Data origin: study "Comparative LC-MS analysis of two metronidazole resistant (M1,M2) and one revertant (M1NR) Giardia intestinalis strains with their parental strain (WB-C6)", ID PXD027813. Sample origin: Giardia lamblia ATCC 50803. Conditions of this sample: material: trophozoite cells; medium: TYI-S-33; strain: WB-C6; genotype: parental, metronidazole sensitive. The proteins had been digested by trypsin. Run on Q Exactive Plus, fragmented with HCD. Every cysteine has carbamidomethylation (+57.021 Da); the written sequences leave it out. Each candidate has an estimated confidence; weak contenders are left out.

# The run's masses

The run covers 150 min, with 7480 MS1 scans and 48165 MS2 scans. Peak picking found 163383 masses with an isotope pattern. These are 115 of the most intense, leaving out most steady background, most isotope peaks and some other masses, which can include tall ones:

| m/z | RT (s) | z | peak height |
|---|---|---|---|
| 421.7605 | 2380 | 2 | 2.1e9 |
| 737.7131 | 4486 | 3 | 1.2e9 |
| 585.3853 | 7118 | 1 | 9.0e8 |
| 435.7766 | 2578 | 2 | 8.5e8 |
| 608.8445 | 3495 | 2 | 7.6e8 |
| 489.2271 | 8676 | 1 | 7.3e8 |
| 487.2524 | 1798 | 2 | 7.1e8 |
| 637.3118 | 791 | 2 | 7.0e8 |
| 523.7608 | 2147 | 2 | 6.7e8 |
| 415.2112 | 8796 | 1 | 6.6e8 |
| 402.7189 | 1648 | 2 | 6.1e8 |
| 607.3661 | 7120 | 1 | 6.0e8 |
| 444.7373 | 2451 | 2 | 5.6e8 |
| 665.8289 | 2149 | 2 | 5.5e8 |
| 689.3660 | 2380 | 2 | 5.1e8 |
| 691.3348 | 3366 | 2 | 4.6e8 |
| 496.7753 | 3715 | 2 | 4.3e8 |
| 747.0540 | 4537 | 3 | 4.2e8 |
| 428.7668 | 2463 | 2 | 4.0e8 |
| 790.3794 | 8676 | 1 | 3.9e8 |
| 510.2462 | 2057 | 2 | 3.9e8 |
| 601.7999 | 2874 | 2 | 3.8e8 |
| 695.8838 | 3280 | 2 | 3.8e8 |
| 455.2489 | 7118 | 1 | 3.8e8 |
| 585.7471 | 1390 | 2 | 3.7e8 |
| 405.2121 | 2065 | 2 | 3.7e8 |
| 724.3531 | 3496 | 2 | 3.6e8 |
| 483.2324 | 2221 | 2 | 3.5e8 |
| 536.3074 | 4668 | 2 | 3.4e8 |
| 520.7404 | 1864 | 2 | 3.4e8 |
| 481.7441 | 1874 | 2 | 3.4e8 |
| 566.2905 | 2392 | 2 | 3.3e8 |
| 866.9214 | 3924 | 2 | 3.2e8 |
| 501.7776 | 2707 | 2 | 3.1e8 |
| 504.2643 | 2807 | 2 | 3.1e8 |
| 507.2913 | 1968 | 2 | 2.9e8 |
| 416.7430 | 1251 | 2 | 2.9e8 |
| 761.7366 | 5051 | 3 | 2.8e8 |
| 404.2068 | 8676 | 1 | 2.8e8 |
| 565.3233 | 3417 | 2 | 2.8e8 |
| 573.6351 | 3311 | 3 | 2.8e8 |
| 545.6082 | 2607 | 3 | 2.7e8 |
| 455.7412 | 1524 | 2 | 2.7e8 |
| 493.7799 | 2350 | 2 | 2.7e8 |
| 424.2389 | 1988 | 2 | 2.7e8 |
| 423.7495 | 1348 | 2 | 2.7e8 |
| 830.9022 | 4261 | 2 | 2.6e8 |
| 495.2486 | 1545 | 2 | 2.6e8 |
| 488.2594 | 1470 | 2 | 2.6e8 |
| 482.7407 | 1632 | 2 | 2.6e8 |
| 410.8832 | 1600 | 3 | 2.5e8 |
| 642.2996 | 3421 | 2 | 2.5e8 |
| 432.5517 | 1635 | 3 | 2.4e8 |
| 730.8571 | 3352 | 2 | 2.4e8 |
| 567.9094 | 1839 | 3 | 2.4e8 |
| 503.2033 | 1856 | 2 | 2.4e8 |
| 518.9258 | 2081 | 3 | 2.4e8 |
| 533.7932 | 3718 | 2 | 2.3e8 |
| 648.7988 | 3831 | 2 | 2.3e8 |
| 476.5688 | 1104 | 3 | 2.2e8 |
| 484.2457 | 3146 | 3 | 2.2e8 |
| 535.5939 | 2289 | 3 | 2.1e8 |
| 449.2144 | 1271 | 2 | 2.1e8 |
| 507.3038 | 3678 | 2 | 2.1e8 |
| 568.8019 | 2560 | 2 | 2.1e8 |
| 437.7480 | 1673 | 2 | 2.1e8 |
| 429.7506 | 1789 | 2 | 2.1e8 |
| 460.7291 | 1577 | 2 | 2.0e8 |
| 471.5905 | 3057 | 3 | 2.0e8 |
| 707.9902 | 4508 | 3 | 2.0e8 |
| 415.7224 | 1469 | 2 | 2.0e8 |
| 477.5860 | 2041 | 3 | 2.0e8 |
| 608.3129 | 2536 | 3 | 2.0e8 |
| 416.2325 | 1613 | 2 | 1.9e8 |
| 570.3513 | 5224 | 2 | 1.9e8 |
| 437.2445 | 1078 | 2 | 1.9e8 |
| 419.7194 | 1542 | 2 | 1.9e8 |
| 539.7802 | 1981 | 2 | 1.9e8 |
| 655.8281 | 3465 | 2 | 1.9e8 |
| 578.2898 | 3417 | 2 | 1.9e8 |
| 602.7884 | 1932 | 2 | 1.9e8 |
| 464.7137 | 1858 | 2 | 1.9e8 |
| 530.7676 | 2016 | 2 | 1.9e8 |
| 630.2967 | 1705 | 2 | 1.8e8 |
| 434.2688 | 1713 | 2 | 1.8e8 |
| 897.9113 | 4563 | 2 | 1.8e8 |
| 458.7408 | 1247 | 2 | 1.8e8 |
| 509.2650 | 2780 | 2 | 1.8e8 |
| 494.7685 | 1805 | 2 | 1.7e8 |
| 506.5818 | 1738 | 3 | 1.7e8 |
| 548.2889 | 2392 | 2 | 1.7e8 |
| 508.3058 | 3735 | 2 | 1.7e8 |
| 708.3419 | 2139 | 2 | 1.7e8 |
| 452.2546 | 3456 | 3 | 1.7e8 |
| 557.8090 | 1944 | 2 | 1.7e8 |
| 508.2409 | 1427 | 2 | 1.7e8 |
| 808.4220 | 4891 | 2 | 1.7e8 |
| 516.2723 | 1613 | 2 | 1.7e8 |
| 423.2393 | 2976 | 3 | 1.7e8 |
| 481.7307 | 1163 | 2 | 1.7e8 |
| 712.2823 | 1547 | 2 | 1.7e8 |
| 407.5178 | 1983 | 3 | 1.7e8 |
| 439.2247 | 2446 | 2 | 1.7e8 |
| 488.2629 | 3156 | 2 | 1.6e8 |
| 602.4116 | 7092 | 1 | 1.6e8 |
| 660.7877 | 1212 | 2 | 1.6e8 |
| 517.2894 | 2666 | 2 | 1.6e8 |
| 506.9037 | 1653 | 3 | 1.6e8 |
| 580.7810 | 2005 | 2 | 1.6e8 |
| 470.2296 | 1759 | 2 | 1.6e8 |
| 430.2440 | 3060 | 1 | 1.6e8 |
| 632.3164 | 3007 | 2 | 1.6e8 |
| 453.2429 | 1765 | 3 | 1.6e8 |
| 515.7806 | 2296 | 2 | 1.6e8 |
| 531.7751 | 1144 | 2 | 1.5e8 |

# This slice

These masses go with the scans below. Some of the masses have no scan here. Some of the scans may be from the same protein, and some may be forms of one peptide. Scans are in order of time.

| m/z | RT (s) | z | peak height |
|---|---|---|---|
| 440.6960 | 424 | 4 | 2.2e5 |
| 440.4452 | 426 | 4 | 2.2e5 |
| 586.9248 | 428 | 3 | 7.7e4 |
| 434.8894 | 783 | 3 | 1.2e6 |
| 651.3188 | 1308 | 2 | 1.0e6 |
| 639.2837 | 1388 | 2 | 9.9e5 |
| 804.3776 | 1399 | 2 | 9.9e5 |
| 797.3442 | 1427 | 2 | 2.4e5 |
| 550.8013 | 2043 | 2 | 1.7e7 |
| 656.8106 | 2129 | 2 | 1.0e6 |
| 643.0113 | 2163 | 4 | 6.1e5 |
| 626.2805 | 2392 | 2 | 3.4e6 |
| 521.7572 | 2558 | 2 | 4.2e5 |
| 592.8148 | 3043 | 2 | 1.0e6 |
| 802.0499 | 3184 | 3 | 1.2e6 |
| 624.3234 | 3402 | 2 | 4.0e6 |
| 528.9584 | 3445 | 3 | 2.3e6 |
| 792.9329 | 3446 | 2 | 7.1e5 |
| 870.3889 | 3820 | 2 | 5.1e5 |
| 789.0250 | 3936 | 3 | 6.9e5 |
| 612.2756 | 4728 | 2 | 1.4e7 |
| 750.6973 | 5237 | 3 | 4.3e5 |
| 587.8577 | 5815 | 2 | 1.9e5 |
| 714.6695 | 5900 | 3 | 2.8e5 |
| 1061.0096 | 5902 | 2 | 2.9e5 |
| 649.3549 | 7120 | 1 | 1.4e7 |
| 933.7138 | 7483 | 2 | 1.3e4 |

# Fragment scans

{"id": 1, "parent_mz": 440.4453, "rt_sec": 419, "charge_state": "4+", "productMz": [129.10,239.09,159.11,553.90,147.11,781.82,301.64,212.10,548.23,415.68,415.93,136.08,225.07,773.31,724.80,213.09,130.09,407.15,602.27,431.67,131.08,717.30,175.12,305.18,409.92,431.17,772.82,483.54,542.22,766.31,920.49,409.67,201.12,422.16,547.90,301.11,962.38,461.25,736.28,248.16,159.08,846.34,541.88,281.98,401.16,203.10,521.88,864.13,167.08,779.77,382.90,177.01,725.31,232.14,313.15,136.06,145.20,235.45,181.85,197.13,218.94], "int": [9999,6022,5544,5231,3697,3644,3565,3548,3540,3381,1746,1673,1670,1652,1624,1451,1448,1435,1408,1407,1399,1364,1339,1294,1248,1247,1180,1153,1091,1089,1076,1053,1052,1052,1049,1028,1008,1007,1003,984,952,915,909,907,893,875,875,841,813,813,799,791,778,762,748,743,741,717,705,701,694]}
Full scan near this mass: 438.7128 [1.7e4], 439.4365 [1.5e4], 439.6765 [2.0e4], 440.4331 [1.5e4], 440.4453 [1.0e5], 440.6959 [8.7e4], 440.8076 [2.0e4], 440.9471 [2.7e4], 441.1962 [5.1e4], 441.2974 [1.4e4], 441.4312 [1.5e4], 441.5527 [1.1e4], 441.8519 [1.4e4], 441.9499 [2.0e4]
What each peak is: 129.10 y1-H2O, 553.90 y14+++, 147.11 y1, 781.82 y13++, 301.64 y5++, 415.68 y14++++, 415.93 y14++++ isotope, 773.31 y13-NH3++, 724.80 y12++, 130.09 y1-NH3, 602.27 y5, 717.30 y6, 305.18 y3, 772.82 y13-H2O++, 483.54 y12+++, 248.16 y2, 846.34 y7, 313.15 PNT internal, 197.13 b2
Suggested sequence: VPNTEKEDEDCHGTK (confidence 0.99)
From: Uncharacterized protein (GL50803_0011152, A8BV18)

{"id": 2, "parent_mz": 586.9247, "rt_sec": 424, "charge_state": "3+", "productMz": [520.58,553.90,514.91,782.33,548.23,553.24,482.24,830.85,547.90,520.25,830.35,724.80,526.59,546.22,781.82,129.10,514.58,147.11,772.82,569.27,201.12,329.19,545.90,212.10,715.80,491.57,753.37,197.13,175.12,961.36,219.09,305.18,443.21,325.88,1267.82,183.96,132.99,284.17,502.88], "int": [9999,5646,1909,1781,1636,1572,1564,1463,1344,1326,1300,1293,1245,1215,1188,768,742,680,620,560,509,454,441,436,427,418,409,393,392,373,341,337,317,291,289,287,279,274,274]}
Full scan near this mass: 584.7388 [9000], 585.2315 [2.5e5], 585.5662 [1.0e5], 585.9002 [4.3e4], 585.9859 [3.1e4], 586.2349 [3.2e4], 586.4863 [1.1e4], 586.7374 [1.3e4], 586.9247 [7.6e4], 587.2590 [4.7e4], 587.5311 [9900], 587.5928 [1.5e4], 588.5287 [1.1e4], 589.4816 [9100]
Same neutral mass as scan 1, in a different charge state and at about the same time. Shared peaks include that scan's b2, y1, y3, y12++, y13++ and y14+++.
What each peak is: 553.90 y14+++, 782.33 y13++ isotope, 830.85 y14++ isotope, 830.35 y14++, 724.80 y12++, 781.82 y13++, 129.10 y1-H2O, 147.11 y1, 772.82 y13-H2O++, 715.80 y12-H2O++, 197.13 b2, 961.36 y8, 305.18 y3
Suggested sequence: VPNTEKEDEDCHGTK (confidence 0.90)
From: Uncharacterized protein (GL50803_0011152, A8BV18)

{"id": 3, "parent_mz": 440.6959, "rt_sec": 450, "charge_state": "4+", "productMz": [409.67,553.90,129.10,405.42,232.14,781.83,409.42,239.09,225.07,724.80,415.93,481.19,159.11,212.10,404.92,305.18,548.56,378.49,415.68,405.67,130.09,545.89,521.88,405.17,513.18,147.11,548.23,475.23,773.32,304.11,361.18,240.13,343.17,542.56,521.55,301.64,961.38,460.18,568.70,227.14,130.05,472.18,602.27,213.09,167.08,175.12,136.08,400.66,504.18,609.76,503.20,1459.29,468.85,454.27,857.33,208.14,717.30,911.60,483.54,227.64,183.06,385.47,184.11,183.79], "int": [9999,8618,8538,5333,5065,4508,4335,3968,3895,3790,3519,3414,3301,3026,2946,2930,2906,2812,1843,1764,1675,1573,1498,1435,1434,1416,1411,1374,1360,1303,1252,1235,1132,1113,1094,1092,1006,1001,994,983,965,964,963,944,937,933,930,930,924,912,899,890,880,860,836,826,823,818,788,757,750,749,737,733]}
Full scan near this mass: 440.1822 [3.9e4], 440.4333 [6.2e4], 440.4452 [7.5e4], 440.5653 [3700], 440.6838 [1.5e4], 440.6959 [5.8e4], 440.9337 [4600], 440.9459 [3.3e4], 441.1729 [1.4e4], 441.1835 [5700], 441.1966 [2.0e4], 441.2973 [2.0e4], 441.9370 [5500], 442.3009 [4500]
What each peak is: 553.90 y14+++, 129.10 y1-H2O, 781.83 y13++, 724.80 y12++, 415.93 y14++++ isotope, 481.19 y8++, 305.18 y3, 415.68 y14++++, 130.09 y1-NH3, 521.88 y13+++ isotope, 147.11 y1, 773.32 y13-NH3++, 521.55 y13+++, 301.64 y5++, 472.18 y8-H2O++, 602.27 y5, 609.76 y10++, 717.30 y6, 483.54 y12+++
Suggested sequence: VPNTEKEDEDCHGTK via the M+1 peak (confidence 0.99)
From: Uncharacterized protein (GL50803_0011152, A8BV18)

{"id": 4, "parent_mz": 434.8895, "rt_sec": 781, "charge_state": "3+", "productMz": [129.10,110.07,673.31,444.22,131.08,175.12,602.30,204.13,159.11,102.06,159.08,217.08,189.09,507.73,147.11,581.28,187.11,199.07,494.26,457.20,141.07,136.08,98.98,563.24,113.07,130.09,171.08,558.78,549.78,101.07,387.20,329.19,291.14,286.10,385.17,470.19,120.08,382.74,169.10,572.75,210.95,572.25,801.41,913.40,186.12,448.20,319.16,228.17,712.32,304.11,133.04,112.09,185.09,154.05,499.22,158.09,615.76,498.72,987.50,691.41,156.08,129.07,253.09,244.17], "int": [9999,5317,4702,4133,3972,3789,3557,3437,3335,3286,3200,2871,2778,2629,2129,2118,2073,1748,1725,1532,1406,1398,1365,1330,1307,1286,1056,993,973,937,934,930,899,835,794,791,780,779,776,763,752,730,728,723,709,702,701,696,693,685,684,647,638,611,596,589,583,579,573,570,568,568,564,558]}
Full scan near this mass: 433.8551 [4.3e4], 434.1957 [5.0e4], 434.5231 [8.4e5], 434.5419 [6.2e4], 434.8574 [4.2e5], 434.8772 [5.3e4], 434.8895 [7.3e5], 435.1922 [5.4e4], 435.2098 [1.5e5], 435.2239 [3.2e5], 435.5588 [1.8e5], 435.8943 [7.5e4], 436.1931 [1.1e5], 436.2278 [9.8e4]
What each peak is: 129.10 y1-H2O, 673.31 y6, 602.30 y11++, 204.13 y2, 159.11 a2, 102.06 imm E, 147.11 y1, 187.11 b2, 494.26 y9++, 130.09 y1-NH3, 558.78 y10++, 549.78 y10-H2O++, 101.07 imm Q, 286.10 SES-H2O internal, 385.17 b4-H2O, 470.19 PQED internal, 169.10 b2-H2O, 801.41 y7, 186.12 y2-H2O, 448.20 y4, 319.16 y3, 304.11 SES internal, 987.50 y9
Suggested sequence: VSESVKPQEDGK (confidence 0.99)
From: Kinase, ULK (GL50803_00103838, A8B963)

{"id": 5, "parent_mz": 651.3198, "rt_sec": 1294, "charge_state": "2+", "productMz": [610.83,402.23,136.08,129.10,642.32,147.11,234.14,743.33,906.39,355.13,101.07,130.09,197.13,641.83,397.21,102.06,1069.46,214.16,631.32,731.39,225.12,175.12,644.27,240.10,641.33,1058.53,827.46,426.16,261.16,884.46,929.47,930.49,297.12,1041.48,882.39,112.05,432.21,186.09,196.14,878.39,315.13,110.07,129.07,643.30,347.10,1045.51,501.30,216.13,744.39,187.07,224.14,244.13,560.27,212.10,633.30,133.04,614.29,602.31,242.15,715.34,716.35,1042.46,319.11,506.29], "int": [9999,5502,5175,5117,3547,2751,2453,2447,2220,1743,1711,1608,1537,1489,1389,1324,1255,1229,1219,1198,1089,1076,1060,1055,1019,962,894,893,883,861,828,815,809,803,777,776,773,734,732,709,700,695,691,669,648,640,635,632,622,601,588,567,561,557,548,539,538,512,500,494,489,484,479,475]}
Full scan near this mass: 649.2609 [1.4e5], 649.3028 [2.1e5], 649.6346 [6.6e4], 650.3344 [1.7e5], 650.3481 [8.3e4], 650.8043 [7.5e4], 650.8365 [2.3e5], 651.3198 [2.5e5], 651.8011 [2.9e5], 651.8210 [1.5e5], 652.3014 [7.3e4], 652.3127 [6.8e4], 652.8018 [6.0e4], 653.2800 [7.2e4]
What each peak is: 402.23 y4, 129.10 y1-H2O, 642.32 prec-H2O++, 147.11 y1, 355.13 b3-NH3, 101.07 a1, 130.09 y1-NH3, 102.06 imm E, 731.39 y7, 240.10 b2-NH3, 426.16 b4-NH3, 930.49 y9, 882.39 b8-H2O, 315.13 QDA internal, 1045.51 y10, 501.30 y5
Suggested sequence: QQDAQTEVPGTK (confidence 0.99)
From: RNA binding protein (GL50803_0092031, A8BU38)
Probable co-eluting peptide: RDEENVYYSK [z=2] - 234.14 y2, 397.21 y3, 560.27 y4, 644.27 b5, 743.33 b6, 906.39 b7, 1069.46 b8

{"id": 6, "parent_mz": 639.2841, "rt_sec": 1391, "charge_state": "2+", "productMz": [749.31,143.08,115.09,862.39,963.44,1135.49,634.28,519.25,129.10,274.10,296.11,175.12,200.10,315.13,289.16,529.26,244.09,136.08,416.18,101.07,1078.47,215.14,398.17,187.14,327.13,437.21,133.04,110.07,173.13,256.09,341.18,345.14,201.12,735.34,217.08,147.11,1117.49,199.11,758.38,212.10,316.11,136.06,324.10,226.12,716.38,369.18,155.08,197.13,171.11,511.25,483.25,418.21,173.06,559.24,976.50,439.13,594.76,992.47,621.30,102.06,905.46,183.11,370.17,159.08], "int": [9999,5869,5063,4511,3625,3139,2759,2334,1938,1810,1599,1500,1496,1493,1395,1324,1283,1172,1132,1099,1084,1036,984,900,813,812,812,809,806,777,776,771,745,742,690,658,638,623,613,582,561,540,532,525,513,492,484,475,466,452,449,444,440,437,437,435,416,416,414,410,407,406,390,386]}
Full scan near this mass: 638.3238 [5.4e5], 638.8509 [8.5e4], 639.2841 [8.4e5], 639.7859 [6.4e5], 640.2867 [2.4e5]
What each peak is: 749.31 y6, 143.08 b2, 115.09 a2, 862.39 y7, 963.44 y8, 1135.49 y10, 634.28 y5, 519.25 y4, 274.10 GDT internal, 175.12 y1, 200.10 b3, 315.13 b4, 289.16 y2, 529.26 b6, 244.09 EN internal, 416.18 b5, 1078.47 y9, 215.14 TI internal, 398.17 b5-H2O, 187.14 TI-CO internal, 327.13 TEN-H2O internal, 256.09 GDT-H2O internal, 345.14 TEN internal, 217.08 DT internal, 197.13 TI-H2O internal, 511.25 b6-H2O, 418.21 y3, 173.06 GD internal, 559.24 y10-H2O++, 594.76 y11-H2O++, 102.06 imm E
Suggested sequence: AAGDTIDDTENR (confidence 0.99)
From: RNA binding protein (GL50803_0092031, A8BU38)

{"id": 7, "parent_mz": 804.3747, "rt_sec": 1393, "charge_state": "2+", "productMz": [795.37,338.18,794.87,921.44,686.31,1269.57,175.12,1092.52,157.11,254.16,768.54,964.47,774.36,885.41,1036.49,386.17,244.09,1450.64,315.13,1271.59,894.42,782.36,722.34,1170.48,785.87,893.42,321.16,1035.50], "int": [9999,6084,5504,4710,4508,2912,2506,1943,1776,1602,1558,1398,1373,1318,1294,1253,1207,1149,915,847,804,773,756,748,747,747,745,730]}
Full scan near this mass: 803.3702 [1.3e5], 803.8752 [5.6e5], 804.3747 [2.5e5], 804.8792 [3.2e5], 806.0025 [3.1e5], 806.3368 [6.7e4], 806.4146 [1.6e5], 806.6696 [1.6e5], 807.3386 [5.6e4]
What each peak is: 1092.52 y11, 964.47 y9, 774.36 y7-H2O, 885.41 b11, 386.17 b5, 244.09 b3, 315.13 b4, 894.42 y8 isotope, 893.42 y8, 1035.50 y10
Suggested sequence: GADAAQGAATAQESETK via the M+2 peak (confidence 0.99)
From: Kinase, ULK (GL50803_00103838, A8B963)
Probable co-eluting peptide: RPSTEDAQPSAEYR [z=2] - 175.12 y1, 254.16 b2, 338.18 y2, 686.31 b6, 722.34 y6, 921.44 y8, 1269.57 b12, 1450.64 y13

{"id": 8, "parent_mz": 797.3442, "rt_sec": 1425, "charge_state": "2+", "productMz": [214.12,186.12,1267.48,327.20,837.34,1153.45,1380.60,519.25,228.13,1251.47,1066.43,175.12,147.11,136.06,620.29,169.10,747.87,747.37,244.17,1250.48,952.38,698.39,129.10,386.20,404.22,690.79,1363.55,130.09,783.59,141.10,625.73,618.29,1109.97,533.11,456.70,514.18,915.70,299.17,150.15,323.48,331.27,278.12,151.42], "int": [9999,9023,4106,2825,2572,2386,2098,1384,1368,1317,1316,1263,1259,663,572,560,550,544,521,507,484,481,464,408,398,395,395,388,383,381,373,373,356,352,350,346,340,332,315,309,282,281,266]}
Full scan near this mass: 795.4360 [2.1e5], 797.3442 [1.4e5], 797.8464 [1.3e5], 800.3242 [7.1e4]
What each peak is: 214.12 b2, 186.12 a2, 1267.48 y11, 327.20 b3, 837.34 y7, 1153.45 y10, 1380.60 y12, 519.25 y4, 228.13 IN internal, 147.11 y1, 620.29 y5, 952.38 y8, 129.10 y1-H2O, 386.20 y3-H2O, 404.22 y3, 690.79 y12++, 1363.55 y12-NH3, 130.09 y1-NH3, 625.73 y11-NH3++
Suggested sequence: NVINSNDGCTDEQK (confidence 0.99)
From: Uncharacterized protein (GL50803_0096580, A8BN15)

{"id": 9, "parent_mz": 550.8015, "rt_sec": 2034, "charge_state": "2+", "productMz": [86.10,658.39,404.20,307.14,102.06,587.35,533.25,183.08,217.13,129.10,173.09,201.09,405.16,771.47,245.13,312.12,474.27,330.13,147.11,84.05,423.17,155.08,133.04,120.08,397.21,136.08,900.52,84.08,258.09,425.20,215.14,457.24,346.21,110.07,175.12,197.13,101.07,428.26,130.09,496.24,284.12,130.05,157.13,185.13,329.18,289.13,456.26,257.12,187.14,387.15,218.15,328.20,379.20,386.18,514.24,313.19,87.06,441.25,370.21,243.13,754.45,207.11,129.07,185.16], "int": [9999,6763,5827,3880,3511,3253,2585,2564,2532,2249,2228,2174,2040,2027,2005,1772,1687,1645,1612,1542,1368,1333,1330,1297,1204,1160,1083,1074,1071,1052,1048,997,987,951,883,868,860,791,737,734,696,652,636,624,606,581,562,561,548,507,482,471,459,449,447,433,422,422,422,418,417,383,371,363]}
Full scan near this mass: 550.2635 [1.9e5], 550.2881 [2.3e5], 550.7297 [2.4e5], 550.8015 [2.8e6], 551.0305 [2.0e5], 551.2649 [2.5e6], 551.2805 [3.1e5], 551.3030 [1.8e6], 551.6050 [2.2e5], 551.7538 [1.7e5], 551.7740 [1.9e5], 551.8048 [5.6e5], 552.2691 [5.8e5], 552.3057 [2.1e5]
What each peak is: 86.10 imm L/I, 658.39 y6, 102.06 a1, 587.35 y5, 183.08 b2-H2O, 129.10 y1-H2O, 173.09 a2, 201.09 b2, 771.47 y7, 312.12 b3-H2O, 474.27 y4, 330.13 b3, 147.11 y1, 84.05 imm E-H2O, 900.52 y8, 84.08 imm K-NH3, 425.20 b4-H2O, 215.14 EI-CO internal, 457.24 y4-NH3, 346.21 y3, 101.07 imm Q, 130.09 y1-NH3, 496.24 b5-H2O, 157.13 IA-CO internal, 185.13 IA internal, 329.18 y3-NH3, 456.26 y4-H2O, 257.12 QQ internal, 218.15 y2, 328.20 y3-H2O, 313.19 ALQ internal, 441.25 ALQQ internal, 370.21 LQQ internal, 243.13 EI internal, 754.45 y7-NH3
Suggested sequence: EAEIALQQAK (confidence 0.99)
From: Uncharacterized protein (GL50803_007843, A8B4V8)

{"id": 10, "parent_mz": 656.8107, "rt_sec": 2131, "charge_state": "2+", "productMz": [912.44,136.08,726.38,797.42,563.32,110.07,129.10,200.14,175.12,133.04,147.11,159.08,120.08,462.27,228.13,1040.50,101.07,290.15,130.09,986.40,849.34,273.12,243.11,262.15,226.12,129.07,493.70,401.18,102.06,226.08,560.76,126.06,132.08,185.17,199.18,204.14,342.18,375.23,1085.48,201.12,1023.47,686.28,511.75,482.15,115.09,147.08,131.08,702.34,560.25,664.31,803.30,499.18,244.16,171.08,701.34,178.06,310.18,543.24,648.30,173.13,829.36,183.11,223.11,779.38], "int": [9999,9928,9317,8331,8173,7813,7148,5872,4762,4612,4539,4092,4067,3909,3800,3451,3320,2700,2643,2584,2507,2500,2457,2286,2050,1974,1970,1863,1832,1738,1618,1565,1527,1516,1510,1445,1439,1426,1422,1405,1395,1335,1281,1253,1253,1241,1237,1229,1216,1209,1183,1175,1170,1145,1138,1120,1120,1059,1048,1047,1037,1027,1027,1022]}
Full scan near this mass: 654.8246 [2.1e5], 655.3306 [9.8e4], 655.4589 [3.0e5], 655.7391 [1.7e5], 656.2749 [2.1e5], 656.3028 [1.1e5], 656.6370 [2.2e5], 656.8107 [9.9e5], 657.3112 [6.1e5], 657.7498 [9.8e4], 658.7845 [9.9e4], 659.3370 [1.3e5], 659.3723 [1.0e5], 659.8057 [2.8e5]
What each peak is: 912.44 y8, 136.08 imm Y, 726.38 y6, 797.42 y7, 563.32 y5, 175.12 y1, 159.08 b2, 462.27 y4, 1040.50 y9, 101.07 imm Q, 273.12 b3, 243.11 NQ internal, 262.15 y2, 401.18 b4, 375.23 y3, 201.12 SL internal, 1023.47 y9-NH3, 511.75 y9-H2O++, 131.08 a2, 499.18 b5-NH3, 173.13 SL-CO internal, 183.11 SL-H2O internal
Suggested sequence: TGNQDAYTSLSR (confidence 0.99)
From: RNA binding protein (GL50803_0092031, A8BU38)
Probable co-eluting peptide: NIVHYYESCK [z=2] - 147.11 y1, 228.13 b2, 686.28 y5, 849.34 y6, 986.40 y7, 1085.48 y8

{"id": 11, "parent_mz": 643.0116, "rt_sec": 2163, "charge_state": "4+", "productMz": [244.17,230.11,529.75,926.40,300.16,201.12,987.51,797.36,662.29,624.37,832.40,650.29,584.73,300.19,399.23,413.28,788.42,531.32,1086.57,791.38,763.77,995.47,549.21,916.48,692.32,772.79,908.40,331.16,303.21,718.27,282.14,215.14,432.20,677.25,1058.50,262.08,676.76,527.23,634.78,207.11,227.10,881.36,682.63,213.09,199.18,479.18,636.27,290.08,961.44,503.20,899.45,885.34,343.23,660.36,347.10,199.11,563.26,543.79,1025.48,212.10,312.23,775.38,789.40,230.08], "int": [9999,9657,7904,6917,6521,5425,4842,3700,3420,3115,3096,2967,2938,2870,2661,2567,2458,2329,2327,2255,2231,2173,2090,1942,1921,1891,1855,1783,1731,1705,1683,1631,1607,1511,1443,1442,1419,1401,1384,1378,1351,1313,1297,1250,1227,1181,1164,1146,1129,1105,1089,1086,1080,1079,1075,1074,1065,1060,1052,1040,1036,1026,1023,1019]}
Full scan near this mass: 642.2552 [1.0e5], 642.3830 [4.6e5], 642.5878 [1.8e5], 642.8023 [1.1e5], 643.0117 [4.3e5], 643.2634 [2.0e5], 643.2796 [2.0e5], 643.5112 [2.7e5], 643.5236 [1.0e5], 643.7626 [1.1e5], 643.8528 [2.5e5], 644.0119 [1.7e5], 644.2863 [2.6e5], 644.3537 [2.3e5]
What each peak is: 926.40 y7, 797.36 y6, 650.29 y5, 584.73 b10++, 763.77 b13-H2O++, 549.21 b9++, 772.79 b13++, 908.40 y7-H2O, 634.78 y10-H2O++, 885.34 b7, 563.26 y4, 1025.48 y8
Suggested sequence: HCSKPCDPDADCTVEFSCQQK (confidence 0.90)
From: Uncharacterized protein (GL50803_0029181, A8B870)

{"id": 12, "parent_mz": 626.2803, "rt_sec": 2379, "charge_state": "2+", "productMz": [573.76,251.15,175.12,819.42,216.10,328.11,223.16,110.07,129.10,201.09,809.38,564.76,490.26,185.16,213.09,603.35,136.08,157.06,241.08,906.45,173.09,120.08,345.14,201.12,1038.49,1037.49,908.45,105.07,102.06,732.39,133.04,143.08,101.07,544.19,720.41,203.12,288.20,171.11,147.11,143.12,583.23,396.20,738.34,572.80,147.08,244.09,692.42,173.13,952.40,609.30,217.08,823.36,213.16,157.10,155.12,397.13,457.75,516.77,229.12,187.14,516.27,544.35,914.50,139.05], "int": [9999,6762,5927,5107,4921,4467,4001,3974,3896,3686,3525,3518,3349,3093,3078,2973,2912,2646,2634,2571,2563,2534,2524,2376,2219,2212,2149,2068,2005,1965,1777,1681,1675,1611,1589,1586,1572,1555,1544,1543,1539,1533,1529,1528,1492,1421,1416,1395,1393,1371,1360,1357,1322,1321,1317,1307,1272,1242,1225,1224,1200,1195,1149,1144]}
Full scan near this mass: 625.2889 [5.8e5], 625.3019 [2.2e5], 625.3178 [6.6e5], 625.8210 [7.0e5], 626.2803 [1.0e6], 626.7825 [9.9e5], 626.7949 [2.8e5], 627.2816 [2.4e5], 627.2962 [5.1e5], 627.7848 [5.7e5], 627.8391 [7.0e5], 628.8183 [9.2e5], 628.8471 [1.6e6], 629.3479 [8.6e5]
What each peak is: 175.12 y1, 201.09 b2, 173.09 a2, 120.08 imm F, 102.06 imm E, 101.07 imm Q, 952.40 y7, 823.36 y6
Suggested sequence: AEVEQDFEER (confidence 0.90)
From: Uncharacterized protein (GL50803_0011152, A8BV18)

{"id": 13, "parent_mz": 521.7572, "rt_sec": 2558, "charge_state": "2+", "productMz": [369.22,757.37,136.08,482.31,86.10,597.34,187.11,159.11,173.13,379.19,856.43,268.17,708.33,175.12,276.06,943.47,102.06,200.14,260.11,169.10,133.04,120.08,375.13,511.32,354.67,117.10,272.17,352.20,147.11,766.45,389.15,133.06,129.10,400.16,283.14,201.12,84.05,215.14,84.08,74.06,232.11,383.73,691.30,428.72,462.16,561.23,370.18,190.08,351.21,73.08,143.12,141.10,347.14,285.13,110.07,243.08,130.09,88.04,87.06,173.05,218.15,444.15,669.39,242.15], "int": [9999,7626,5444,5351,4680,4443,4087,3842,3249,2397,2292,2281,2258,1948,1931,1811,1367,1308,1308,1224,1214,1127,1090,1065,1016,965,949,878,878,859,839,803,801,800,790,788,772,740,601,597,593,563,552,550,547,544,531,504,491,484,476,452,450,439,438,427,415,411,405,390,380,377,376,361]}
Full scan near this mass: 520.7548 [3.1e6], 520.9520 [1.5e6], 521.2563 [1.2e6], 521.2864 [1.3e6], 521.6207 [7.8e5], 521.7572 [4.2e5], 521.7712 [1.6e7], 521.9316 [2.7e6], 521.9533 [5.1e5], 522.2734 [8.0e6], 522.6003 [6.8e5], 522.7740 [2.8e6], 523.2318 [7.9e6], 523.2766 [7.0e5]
What each peak is: -
Suggested sequence: not identified
Part of the spectrum fits: VSVCDIPPR [z=2] - 175.12 y1, 187.11 b2, 272.17 y2, 369.22 y3, 482.31 y4, 561.23 b5, 597.34 y5, 757.37 y6, 856.43 y7, 943.47 y8

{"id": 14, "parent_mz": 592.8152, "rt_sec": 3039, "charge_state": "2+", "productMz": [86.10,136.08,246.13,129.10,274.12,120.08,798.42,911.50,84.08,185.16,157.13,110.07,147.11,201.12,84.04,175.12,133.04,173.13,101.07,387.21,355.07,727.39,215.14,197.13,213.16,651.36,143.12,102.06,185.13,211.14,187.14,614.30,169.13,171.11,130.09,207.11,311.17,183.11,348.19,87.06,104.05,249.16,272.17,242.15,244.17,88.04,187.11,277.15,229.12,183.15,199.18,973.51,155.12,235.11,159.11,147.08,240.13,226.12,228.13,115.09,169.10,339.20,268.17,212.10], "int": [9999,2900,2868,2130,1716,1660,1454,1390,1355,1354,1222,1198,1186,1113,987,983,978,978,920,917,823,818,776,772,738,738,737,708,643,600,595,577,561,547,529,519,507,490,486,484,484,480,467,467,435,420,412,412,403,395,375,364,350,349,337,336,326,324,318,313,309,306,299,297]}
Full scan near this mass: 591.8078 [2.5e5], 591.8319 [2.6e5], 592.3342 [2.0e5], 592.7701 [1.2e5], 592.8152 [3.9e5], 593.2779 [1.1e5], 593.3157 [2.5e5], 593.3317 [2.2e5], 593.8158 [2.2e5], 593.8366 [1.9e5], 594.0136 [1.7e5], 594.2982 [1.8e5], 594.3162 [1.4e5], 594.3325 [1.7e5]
What each peak is: 86.10 imm L/I, 246.13 a2, 274.12 b2, 798.42 y7, 911.50 y8, 175.12 y1, 133.04 a1, 387.21 b3, 727.39 y6, 614.30 y5, 87.06 imm N, 272.17 y2
Suggested sequence: CLLALNNNPR (confidence 0.99)
From: RNA binding protein (GL50803_0092031, A8BU38)

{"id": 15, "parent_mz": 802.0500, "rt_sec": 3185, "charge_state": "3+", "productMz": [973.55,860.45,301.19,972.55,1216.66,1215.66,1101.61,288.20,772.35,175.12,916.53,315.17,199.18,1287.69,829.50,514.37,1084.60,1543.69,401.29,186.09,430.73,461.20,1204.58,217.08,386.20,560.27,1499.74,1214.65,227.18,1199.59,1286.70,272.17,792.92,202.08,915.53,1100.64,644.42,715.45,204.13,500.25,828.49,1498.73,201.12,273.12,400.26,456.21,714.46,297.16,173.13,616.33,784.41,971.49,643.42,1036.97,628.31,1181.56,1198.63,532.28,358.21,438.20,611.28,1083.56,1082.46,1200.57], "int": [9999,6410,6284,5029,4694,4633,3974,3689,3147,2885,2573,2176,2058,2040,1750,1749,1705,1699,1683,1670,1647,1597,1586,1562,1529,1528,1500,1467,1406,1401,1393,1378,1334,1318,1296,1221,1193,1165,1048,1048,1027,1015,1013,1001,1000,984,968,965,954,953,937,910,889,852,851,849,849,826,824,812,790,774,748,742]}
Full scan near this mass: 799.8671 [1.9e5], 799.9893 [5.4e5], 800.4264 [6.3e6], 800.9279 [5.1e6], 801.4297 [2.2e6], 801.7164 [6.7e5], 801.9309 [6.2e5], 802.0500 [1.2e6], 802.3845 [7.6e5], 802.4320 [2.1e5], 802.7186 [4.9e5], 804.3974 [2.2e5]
What each peak is: 860.45 y8, 301.19 y3, 772.35 b14++, 1543.69 b14, 430.73 y8++, 461.20 PFTD internal, 1204.58 y11, 560.27 PFTDV internal, 204.13 y2, 400.26 y4, 456.21 b4-H2O, 616.33 y6, 971.49 y9-NH3
Suggested sequence: EKDTPNDQATVSEQPFTDVPGK via the M+1 peak (confidence 0.90)
From: RNA binding protein (GL50803_0092031, A8BU38)

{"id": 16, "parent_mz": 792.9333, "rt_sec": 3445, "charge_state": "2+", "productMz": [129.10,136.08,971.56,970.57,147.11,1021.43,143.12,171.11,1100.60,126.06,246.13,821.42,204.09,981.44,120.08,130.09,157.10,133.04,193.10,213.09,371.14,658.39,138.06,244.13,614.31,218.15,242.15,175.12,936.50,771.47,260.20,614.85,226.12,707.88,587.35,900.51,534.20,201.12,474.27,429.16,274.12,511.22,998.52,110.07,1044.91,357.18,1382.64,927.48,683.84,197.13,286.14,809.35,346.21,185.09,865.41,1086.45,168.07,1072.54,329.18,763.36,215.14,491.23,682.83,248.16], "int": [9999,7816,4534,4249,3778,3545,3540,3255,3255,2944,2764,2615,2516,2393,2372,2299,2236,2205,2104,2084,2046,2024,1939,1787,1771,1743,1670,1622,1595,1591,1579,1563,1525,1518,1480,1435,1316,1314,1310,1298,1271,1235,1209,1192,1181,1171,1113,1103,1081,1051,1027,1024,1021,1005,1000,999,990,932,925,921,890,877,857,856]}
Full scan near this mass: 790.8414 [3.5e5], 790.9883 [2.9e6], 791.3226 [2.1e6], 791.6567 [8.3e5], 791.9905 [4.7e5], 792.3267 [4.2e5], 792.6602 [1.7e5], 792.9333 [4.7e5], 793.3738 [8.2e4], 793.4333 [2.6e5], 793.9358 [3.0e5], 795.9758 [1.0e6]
Relative to scan 9, the neutral mass is about 484.26 Da heavier. Recurring here: scan 9's y1, y2, y3, y4, y5, y6, y7 and y8.
What each peak is: 129.10 y1-H2O, 971.56 y9, 147.11 y1, 143.12 a2, 171.11 b2, 1100.60 y10, 130.09 y1-NH3, 658.39 y6, 614.31 b6, 218.15 y2, 242.15 b3, 771.47 y7, 614.85 y11++, 707.88 y13++, 587.35 y5, 900.51 y8, 201.12 y2-NH3, 474.27 y4, 998.52 b10, 357.18 b4, 927.48 b9, 346.21 y3, 329.18 y3-NH3
Suggested sequence: GIADKEAEIALQQAK (confidence 0.99)
From: Uncharacterized protein (GL50803_007843, A8B4V8)

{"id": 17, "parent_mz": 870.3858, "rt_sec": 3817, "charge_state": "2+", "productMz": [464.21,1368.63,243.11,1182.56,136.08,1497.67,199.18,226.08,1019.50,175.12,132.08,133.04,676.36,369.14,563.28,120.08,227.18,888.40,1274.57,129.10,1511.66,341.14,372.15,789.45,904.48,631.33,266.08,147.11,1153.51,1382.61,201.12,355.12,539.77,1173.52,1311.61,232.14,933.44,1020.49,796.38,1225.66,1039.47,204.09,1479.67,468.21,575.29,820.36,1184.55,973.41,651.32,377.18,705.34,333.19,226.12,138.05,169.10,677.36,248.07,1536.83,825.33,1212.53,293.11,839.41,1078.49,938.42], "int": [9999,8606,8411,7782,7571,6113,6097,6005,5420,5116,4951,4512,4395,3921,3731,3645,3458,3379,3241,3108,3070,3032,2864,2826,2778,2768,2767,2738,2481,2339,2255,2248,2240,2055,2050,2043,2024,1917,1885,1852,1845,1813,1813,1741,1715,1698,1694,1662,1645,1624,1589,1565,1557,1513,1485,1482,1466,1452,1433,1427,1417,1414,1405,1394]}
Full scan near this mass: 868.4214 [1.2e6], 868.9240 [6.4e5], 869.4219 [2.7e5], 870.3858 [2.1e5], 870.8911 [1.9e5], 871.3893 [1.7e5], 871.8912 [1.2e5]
What each peak is: 464.21 y4, 1368.63 y12, 243.11 b2, 1182.56 y10, 136.08 imm Y, 1497.67 y13, 199.18 IL-CO internal, 226.08 b2-NH3, 1019.50 y9, 175.12 y1, 676.36 y6, 563.28 y5, 227.18 IL internal, 372.15 b3, 789.45 y7, 904.48 y8, 355.12 b3-NH3, 1311.61 y11, 1479.67 y13-H2O, 377.18 y3, 293.11 EY internal
Suggested sequence: NQEGEYDDILVSSDR (confidence 0.99)
From: Uncharacterized protein (GL50803_0014691, A8BKW2)

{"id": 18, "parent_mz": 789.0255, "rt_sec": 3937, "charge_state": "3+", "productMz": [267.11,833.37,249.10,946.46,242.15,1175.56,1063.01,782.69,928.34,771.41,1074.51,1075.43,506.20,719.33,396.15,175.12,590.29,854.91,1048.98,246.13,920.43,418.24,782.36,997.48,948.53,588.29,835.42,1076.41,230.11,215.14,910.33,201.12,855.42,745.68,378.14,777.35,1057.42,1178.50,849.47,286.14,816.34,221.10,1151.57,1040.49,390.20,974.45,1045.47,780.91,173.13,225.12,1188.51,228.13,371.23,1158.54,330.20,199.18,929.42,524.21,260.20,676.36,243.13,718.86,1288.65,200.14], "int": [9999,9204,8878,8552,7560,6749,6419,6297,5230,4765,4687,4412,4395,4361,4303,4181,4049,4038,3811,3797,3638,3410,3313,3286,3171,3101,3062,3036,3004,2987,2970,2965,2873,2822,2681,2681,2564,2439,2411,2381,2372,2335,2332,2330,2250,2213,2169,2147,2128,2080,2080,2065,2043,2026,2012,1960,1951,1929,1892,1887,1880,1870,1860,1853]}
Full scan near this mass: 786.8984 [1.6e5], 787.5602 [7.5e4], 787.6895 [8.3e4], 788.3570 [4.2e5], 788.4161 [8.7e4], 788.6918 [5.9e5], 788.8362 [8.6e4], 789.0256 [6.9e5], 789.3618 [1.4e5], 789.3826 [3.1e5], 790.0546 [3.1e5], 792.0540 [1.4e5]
What each peak is: 267.11 b2, 833.37 y7, 249.10 b2-H2O, 946.46 y8, 242.15 QL internal, 1175.56 y10, 782.69 prec-NH3+++, 928.34 b8, 1074.51 y9, 1075.43 b9, 506.20 b4-H2O, 719.33 y6, 396.15 b3, 590.29 y5, 854.91 y15++, 1048.98 y18++, 920.43 y16++, 418.24 y3, 782.36 prec-H2O+++, 588.29 y10++, 230.11 TQ internal, 215.14 LT internal, 910.33 b8-H2O, 378.14 b3-H2O, 1057.42 b9-H2O, 816.34 y7-NH3, 1188.51 b10, 228.13 LN internal, 1158.54 y10-NH3, 929.42 y8-NH3, 524.21 b4, 1288.65 y11, 200.14 LN-CO internal
Suggested sequence: EHEQMSADFLTQLNEGDRDK via the M+2 peak (confidence 0.99)
From: Uncharacterized protein (GL50803_007843, A8B4V8)

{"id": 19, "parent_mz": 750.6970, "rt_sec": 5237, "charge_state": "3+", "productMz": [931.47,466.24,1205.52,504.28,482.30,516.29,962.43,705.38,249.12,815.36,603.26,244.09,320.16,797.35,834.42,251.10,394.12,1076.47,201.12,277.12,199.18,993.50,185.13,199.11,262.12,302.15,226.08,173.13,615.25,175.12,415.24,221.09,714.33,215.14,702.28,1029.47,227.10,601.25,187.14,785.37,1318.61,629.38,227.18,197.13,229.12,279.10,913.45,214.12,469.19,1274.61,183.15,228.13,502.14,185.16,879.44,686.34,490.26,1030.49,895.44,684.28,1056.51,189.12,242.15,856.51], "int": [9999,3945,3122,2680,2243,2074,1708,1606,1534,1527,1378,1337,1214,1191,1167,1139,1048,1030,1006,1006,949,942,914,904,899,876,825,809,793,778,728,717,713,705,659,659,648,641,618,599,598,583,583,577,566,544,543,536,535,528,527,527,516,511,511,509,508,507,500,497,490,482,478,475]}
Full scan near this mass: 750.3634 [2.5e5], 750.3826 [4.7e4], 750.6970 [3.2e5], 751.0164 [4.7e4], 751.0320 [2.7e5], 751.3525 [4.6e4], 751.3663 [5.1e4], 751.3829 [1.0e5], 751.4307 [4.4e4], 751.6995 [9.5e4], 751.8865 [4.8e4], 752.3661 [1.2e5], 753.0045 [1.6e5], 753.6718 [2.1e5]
What each peak is: 931.47 y9, 466.24 y9++, 1205.52 b10, 962.43 b8, 705.38 y7, 815.36 b7, 603.26 b10++, 244.09 NE internal, 797.35 b7-H2O, 834.42 y8, 1076.47 b9, 201.12 y2-NH3, 185.13 LA internal, 199.11 PE-CO internal, 262.12 NF internal, 226.08 b4-NH3++, 615.25 b5, 702.28 b6, 227.10 PE internal, 601.25 PEGSTE internal, 1318.61 b11, 913.45 y9-H2O, 684.28 b6-H2O
Suggested sequence: DTHNFSLFNEIPEGSTELAK via the M+1 peak (confidence 0.90)
From: Kinase, ULK (GL50803_00103838, A8B963)

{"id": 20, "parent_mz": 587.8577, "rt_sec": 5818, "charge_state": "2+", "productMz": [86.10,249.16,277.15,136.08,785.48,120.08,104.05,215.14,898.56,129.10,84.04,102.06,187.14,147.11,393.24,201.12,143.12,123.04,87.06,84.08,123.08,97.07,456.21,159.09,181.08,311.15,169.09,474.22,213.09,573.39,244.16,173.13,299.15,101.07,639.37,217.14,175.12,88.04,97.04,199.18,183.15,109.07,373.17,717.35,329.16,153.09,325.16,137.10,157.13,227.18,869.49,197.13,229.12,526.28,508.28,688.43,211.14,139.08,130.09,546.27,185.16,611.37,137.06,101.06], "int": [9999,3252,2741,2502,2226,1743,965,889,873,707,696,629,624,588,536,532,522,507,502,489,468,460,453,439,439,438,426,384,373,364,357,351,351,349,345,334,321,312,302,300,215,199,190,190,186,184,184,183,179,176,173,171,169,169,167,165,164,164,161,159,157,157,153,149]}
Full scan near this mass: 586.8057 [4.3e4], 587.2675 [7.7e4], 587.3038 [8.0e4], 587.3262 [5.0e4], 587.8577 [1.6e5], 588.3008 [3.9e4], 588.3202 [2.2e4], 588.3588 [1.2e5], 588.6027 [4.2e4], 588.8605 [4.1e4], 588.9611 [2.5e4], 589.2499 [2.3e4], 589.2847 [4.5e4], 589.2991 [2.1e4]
What each peak is: 86.10 imm L/I, 249.16 a2, 277.15 b2, 136.08 imm Y, 785.48 y7, 898.56 y8, 129.10 y1-H2O, 147.11 y1, 393.24 y7++, 201.12 LS internal, 84.08 imm K-NH3, 213.09 PD internal, 573.39 y5, 173.13 LS-CO internal, 639.37 PDLSLL internal, 88.04 imm D, 199.18 LL-CO internal, 183.15 LP-CO internal, 227.18 LL internal, 229.12 DL internal, 688.43 y6, 211.14 LP internal, 130.09 y1-NH3
Suggested sequence: IYLPDLSLLK (confidence 0.99)
From: Uncharacterized protein (GL50803_0016256, A8B974)

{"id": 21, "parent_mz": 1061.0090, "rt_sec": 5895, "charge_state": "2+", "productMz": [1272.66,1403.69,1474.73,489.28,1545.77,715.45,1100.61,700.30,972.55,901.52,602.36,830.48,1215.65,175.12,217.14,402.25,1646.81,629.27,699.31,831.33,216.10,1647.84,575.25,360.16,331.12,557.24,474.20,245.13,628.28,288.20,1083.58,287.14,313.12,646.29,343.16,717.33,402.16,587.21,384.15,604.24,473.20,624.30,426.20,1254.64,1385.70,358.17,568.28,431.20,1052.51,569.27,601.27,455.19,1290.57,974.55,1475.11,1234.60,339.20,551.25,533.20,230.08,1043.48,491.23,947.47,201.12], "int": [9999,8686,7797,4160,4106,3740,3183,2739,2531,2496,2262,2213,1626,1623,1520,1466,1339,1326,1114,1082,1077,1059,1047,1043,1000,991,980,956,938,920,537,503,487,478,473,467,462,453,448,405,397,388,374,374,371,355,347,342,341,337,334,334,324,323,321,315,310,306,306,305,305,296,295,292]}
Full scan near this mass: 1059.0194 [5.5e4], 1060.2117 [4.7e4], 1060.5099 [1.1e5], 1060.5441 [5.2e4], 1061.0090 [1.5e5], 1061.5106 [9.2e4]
What each peak is: 1272.66 y12, 1403.69 y13, 1474.73 y14, 489.28 y4, 1545.77 y15, 715.45 y6, 1100.61 y10, 700.30 b7-NH3, 972.55 y9, 901.52 y8, 602.36 y5, 830.48 y7, 1215.65 y11, 175.12 y1, 217.14 a2, 402.25 y3, 1646.81 y16, 629.27 b6-NH3, 699.31 b7-H2O, 831.33 b8-NH3, 216.10 NT internal, 575.25 b5, 360.16 b3, 331.12 DNT internal, 557.24 b5-H2O, 474.20 b4, 245.13 b2, 628.28 b6-H2O, 288.20 y2, 1083.58 y10-NH3, 287.14 NTA internal, 313.12 DNT-H2O internal, 646.29 b6, 717.33 b7, 402.16 DNTA internal, 1254.64 y12-H2O, 1385.70 y13-H2O, 358.17 NTAA internal, 230.08 DN internal, 201.12 LS internal
Suggested sequence: MLDNTAAMGDQAADLLSNIR via the M+1 peak (confidence 0.99)
From: Uncharacterized protein (GL50803_007843, A8B4V8)

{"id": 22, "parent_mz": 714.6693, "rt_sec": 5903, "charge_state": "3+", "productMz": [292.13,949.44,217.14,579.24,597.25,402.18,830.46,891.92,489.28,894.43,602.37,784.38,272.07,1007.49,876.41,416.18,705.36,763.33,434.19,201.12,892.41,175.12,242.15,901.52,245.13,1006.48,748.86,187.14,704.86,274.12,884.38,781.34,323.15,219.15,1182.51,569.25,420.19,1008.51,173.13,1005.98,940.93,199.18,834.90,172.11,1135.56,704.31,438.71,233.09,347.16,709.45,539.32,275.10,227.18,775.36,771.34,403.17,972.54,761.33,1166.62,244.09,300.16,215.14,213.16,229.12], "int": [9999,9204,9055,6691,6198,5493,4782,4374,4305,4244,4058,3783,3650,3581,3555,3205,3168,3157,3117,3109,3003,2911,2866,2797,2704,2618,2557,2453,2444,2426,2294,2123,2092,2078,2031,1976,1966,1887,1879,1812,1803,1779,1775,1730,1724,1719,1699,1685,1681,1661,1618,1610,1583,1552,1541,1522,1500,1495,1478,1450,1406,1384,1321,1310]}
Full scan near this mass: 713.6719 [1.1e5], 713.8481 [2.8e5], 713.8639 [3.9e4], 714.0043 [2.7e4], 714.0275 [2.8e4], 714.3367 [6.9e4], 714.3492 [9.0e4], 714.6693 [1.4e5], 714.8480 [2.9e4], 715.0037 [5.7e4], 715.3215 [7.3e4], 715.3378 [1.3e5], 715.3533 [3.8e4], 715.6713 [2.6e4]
What each peak is: 949.44 y18++, 217.14 a2, 830.46 y7, 891.92 y17++, 489.28 y4, 602.37 y5, 784.38 y15++, 175.12 y1, 901.52 y8, 245.13 b2, 1006.48 y19++ isotope, 748.86 y14++, 274.12 AAM internal, 1005.98 y19++, 940.93 y18-NH3++, 834.90 y16++, 775.36 y15-H2O++, 972.54 y9, 300.16 ADL internal
Suggested sequence: MLDNTAAMGDQAADLLSNIR and a sodium ion in place of a proton (+21.982 Da), position not fixed by the fragments (confidence 0.90)
From: Uncharacterized protein (GL50803_007843, A8B4V8)

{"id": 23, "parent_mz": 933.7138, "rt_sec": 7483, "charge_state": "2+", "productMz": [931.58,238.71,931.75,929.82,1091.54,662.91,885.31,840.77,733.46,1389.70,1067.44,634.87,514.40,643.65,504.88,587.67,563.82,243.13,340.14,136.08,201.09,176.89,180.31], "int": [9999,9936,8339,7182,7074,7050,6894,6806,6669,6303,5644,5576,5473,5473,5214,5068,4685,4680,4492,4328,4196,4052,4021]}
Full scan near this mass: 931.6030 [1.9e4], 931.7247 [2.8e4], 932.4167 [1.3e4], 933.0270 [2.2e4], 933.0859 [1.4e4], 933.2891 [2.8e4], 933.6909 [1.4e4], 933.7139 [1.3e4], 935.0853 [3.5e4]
What each peak is: -
Suggested sequence: none found

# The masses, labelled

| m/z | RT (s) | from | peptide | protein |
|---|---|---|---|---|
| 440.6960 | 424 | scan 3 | VPNTEKEDEDCHGTK via the M+1 peak | Uncharacterized protein (A8BV18) |
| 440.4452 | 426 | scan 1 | VPNTEKEDEDCHGTK | Uncharacterized protein (A8BV18) |
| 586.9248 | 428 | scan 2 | VPNTEKEDEDCHGTK | Uncharacterized protein (A8BV18) |
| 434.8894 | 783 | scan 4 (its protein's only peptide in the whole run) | VSESVKPQEDGK | Kinase, ULK (A8B963) (rests on one peptide) |
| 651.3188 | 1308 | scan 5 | QQDAQTEVPGTK | RNA binding protein (A8BU38) |
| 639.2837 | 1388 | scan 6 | AAGDTIDDTENR | RNA binding protein (A8BU38) |
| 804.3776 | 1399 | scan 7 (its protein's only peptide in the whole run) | GADAAQGAATAQESETK via the M+2 peak | Kinase, ULK (A8B963) (rests on one peptide) |
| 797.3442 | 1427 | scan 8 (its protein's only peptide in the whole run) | NVINSNDGCTDEQK | Uncharacterized protein (A8BN15) (rests on one peptide) |
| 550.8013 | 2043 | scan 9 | EAEIALQQAK | Uncharacterized protein (A8B4V8) |
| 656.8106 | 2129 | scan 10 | TGNQDAYTSLSR | RNA binding protein (A8BU38) |
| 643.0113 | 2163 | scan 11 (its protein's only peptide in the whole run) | HCSKPCDPDADCTVEFSCQQK | Uncharacterized protein (A8B870) (rests on one peptide) |
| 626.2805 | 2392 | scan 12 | AEVEQDFEER | Uncharacterized protein (A8BV18) |
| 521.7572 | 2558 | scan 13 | not assigned | - |
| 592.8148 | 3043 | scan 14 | CLLALNNNPR | RNA binding protein (A8BU38) |
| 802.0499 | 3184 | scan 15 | EKDTPNDQATVSEQPFTDVPGK via the M+1 peak | RNA binding protein (A8BU38) |
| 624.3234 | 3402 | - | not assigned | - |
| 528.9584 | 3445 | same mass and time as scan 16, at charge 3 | GIADKEAEIALQQAK | Uncharacterized protein (A8B4V8) |
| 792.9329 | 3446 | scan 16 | GIADKEAEIALQQAK | Uncharacterized protein (A8B4V8) |
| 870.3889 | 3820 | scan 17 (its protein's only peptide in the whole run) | NQEGEYDDILVSSDR | Uncharacterized protein (A8BKW2) (rests on one peptide) |
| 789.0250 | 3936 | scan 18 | EHEQMSADFLTQLNEGDRDK via the M+2 peak | Uncharacterized protein (A8B4V8) |
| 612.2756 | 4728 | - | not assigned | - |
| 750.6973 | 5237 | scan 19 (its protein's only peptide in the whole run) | DTHNFSLFNEIPEGSTELAK via the M+1 peak | Kinase, ULK (A8B963) (rests on one peptide) |
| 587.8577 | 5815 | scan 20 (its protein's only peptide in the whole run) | IYLPDLSLLK | Uncharacterized protein (A8B974) (rests on one peptide) |
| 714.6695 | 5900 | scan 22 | MLDNTAAMGDQAADLLSNIR + a sodium ion in place of a proton (+21.982 Da) (site open) | Uncharacterized protein (A8B4V8) |
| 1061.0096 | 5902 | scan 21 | MLDNTAAMGDQAADLLSNIR via the M+1 peak | Uncharacterized protein (A8B4V8) |
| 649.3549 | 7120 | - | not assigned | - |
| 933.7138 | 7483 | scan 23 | not assigned | - |

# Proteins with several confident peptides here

- Scans 1, 2, 3 and 12: 2 peptides of Uncharacterized protein (GL50803_0011152, A8BV18). These scans cover residues 483-497 and 546-555 of its 572 residues.
- Scans 4, 7 and 19: 3 peptides of Kinase, ULK (GL50803_00103838, A8B963). These scans cover residues 1262-1278, 1362-1381 and 1447-1458 of its 1874 residues.
- Scans 5, 6, 10, 14 and 15: 5 peptides of RNA binding protein (GL50803_0092031, A8BU38). These scans cover residues 330-341, 444-455, 603-624, 676-687 and 904-913 of its 1025 residues.
- Scans 9, 16, 18, 21 and 22: 4 peptides of Uncharacterized protein (GL50803_007843, A8B4V8). These scans cover residues 32-46 and 116-155 of its 198 residues.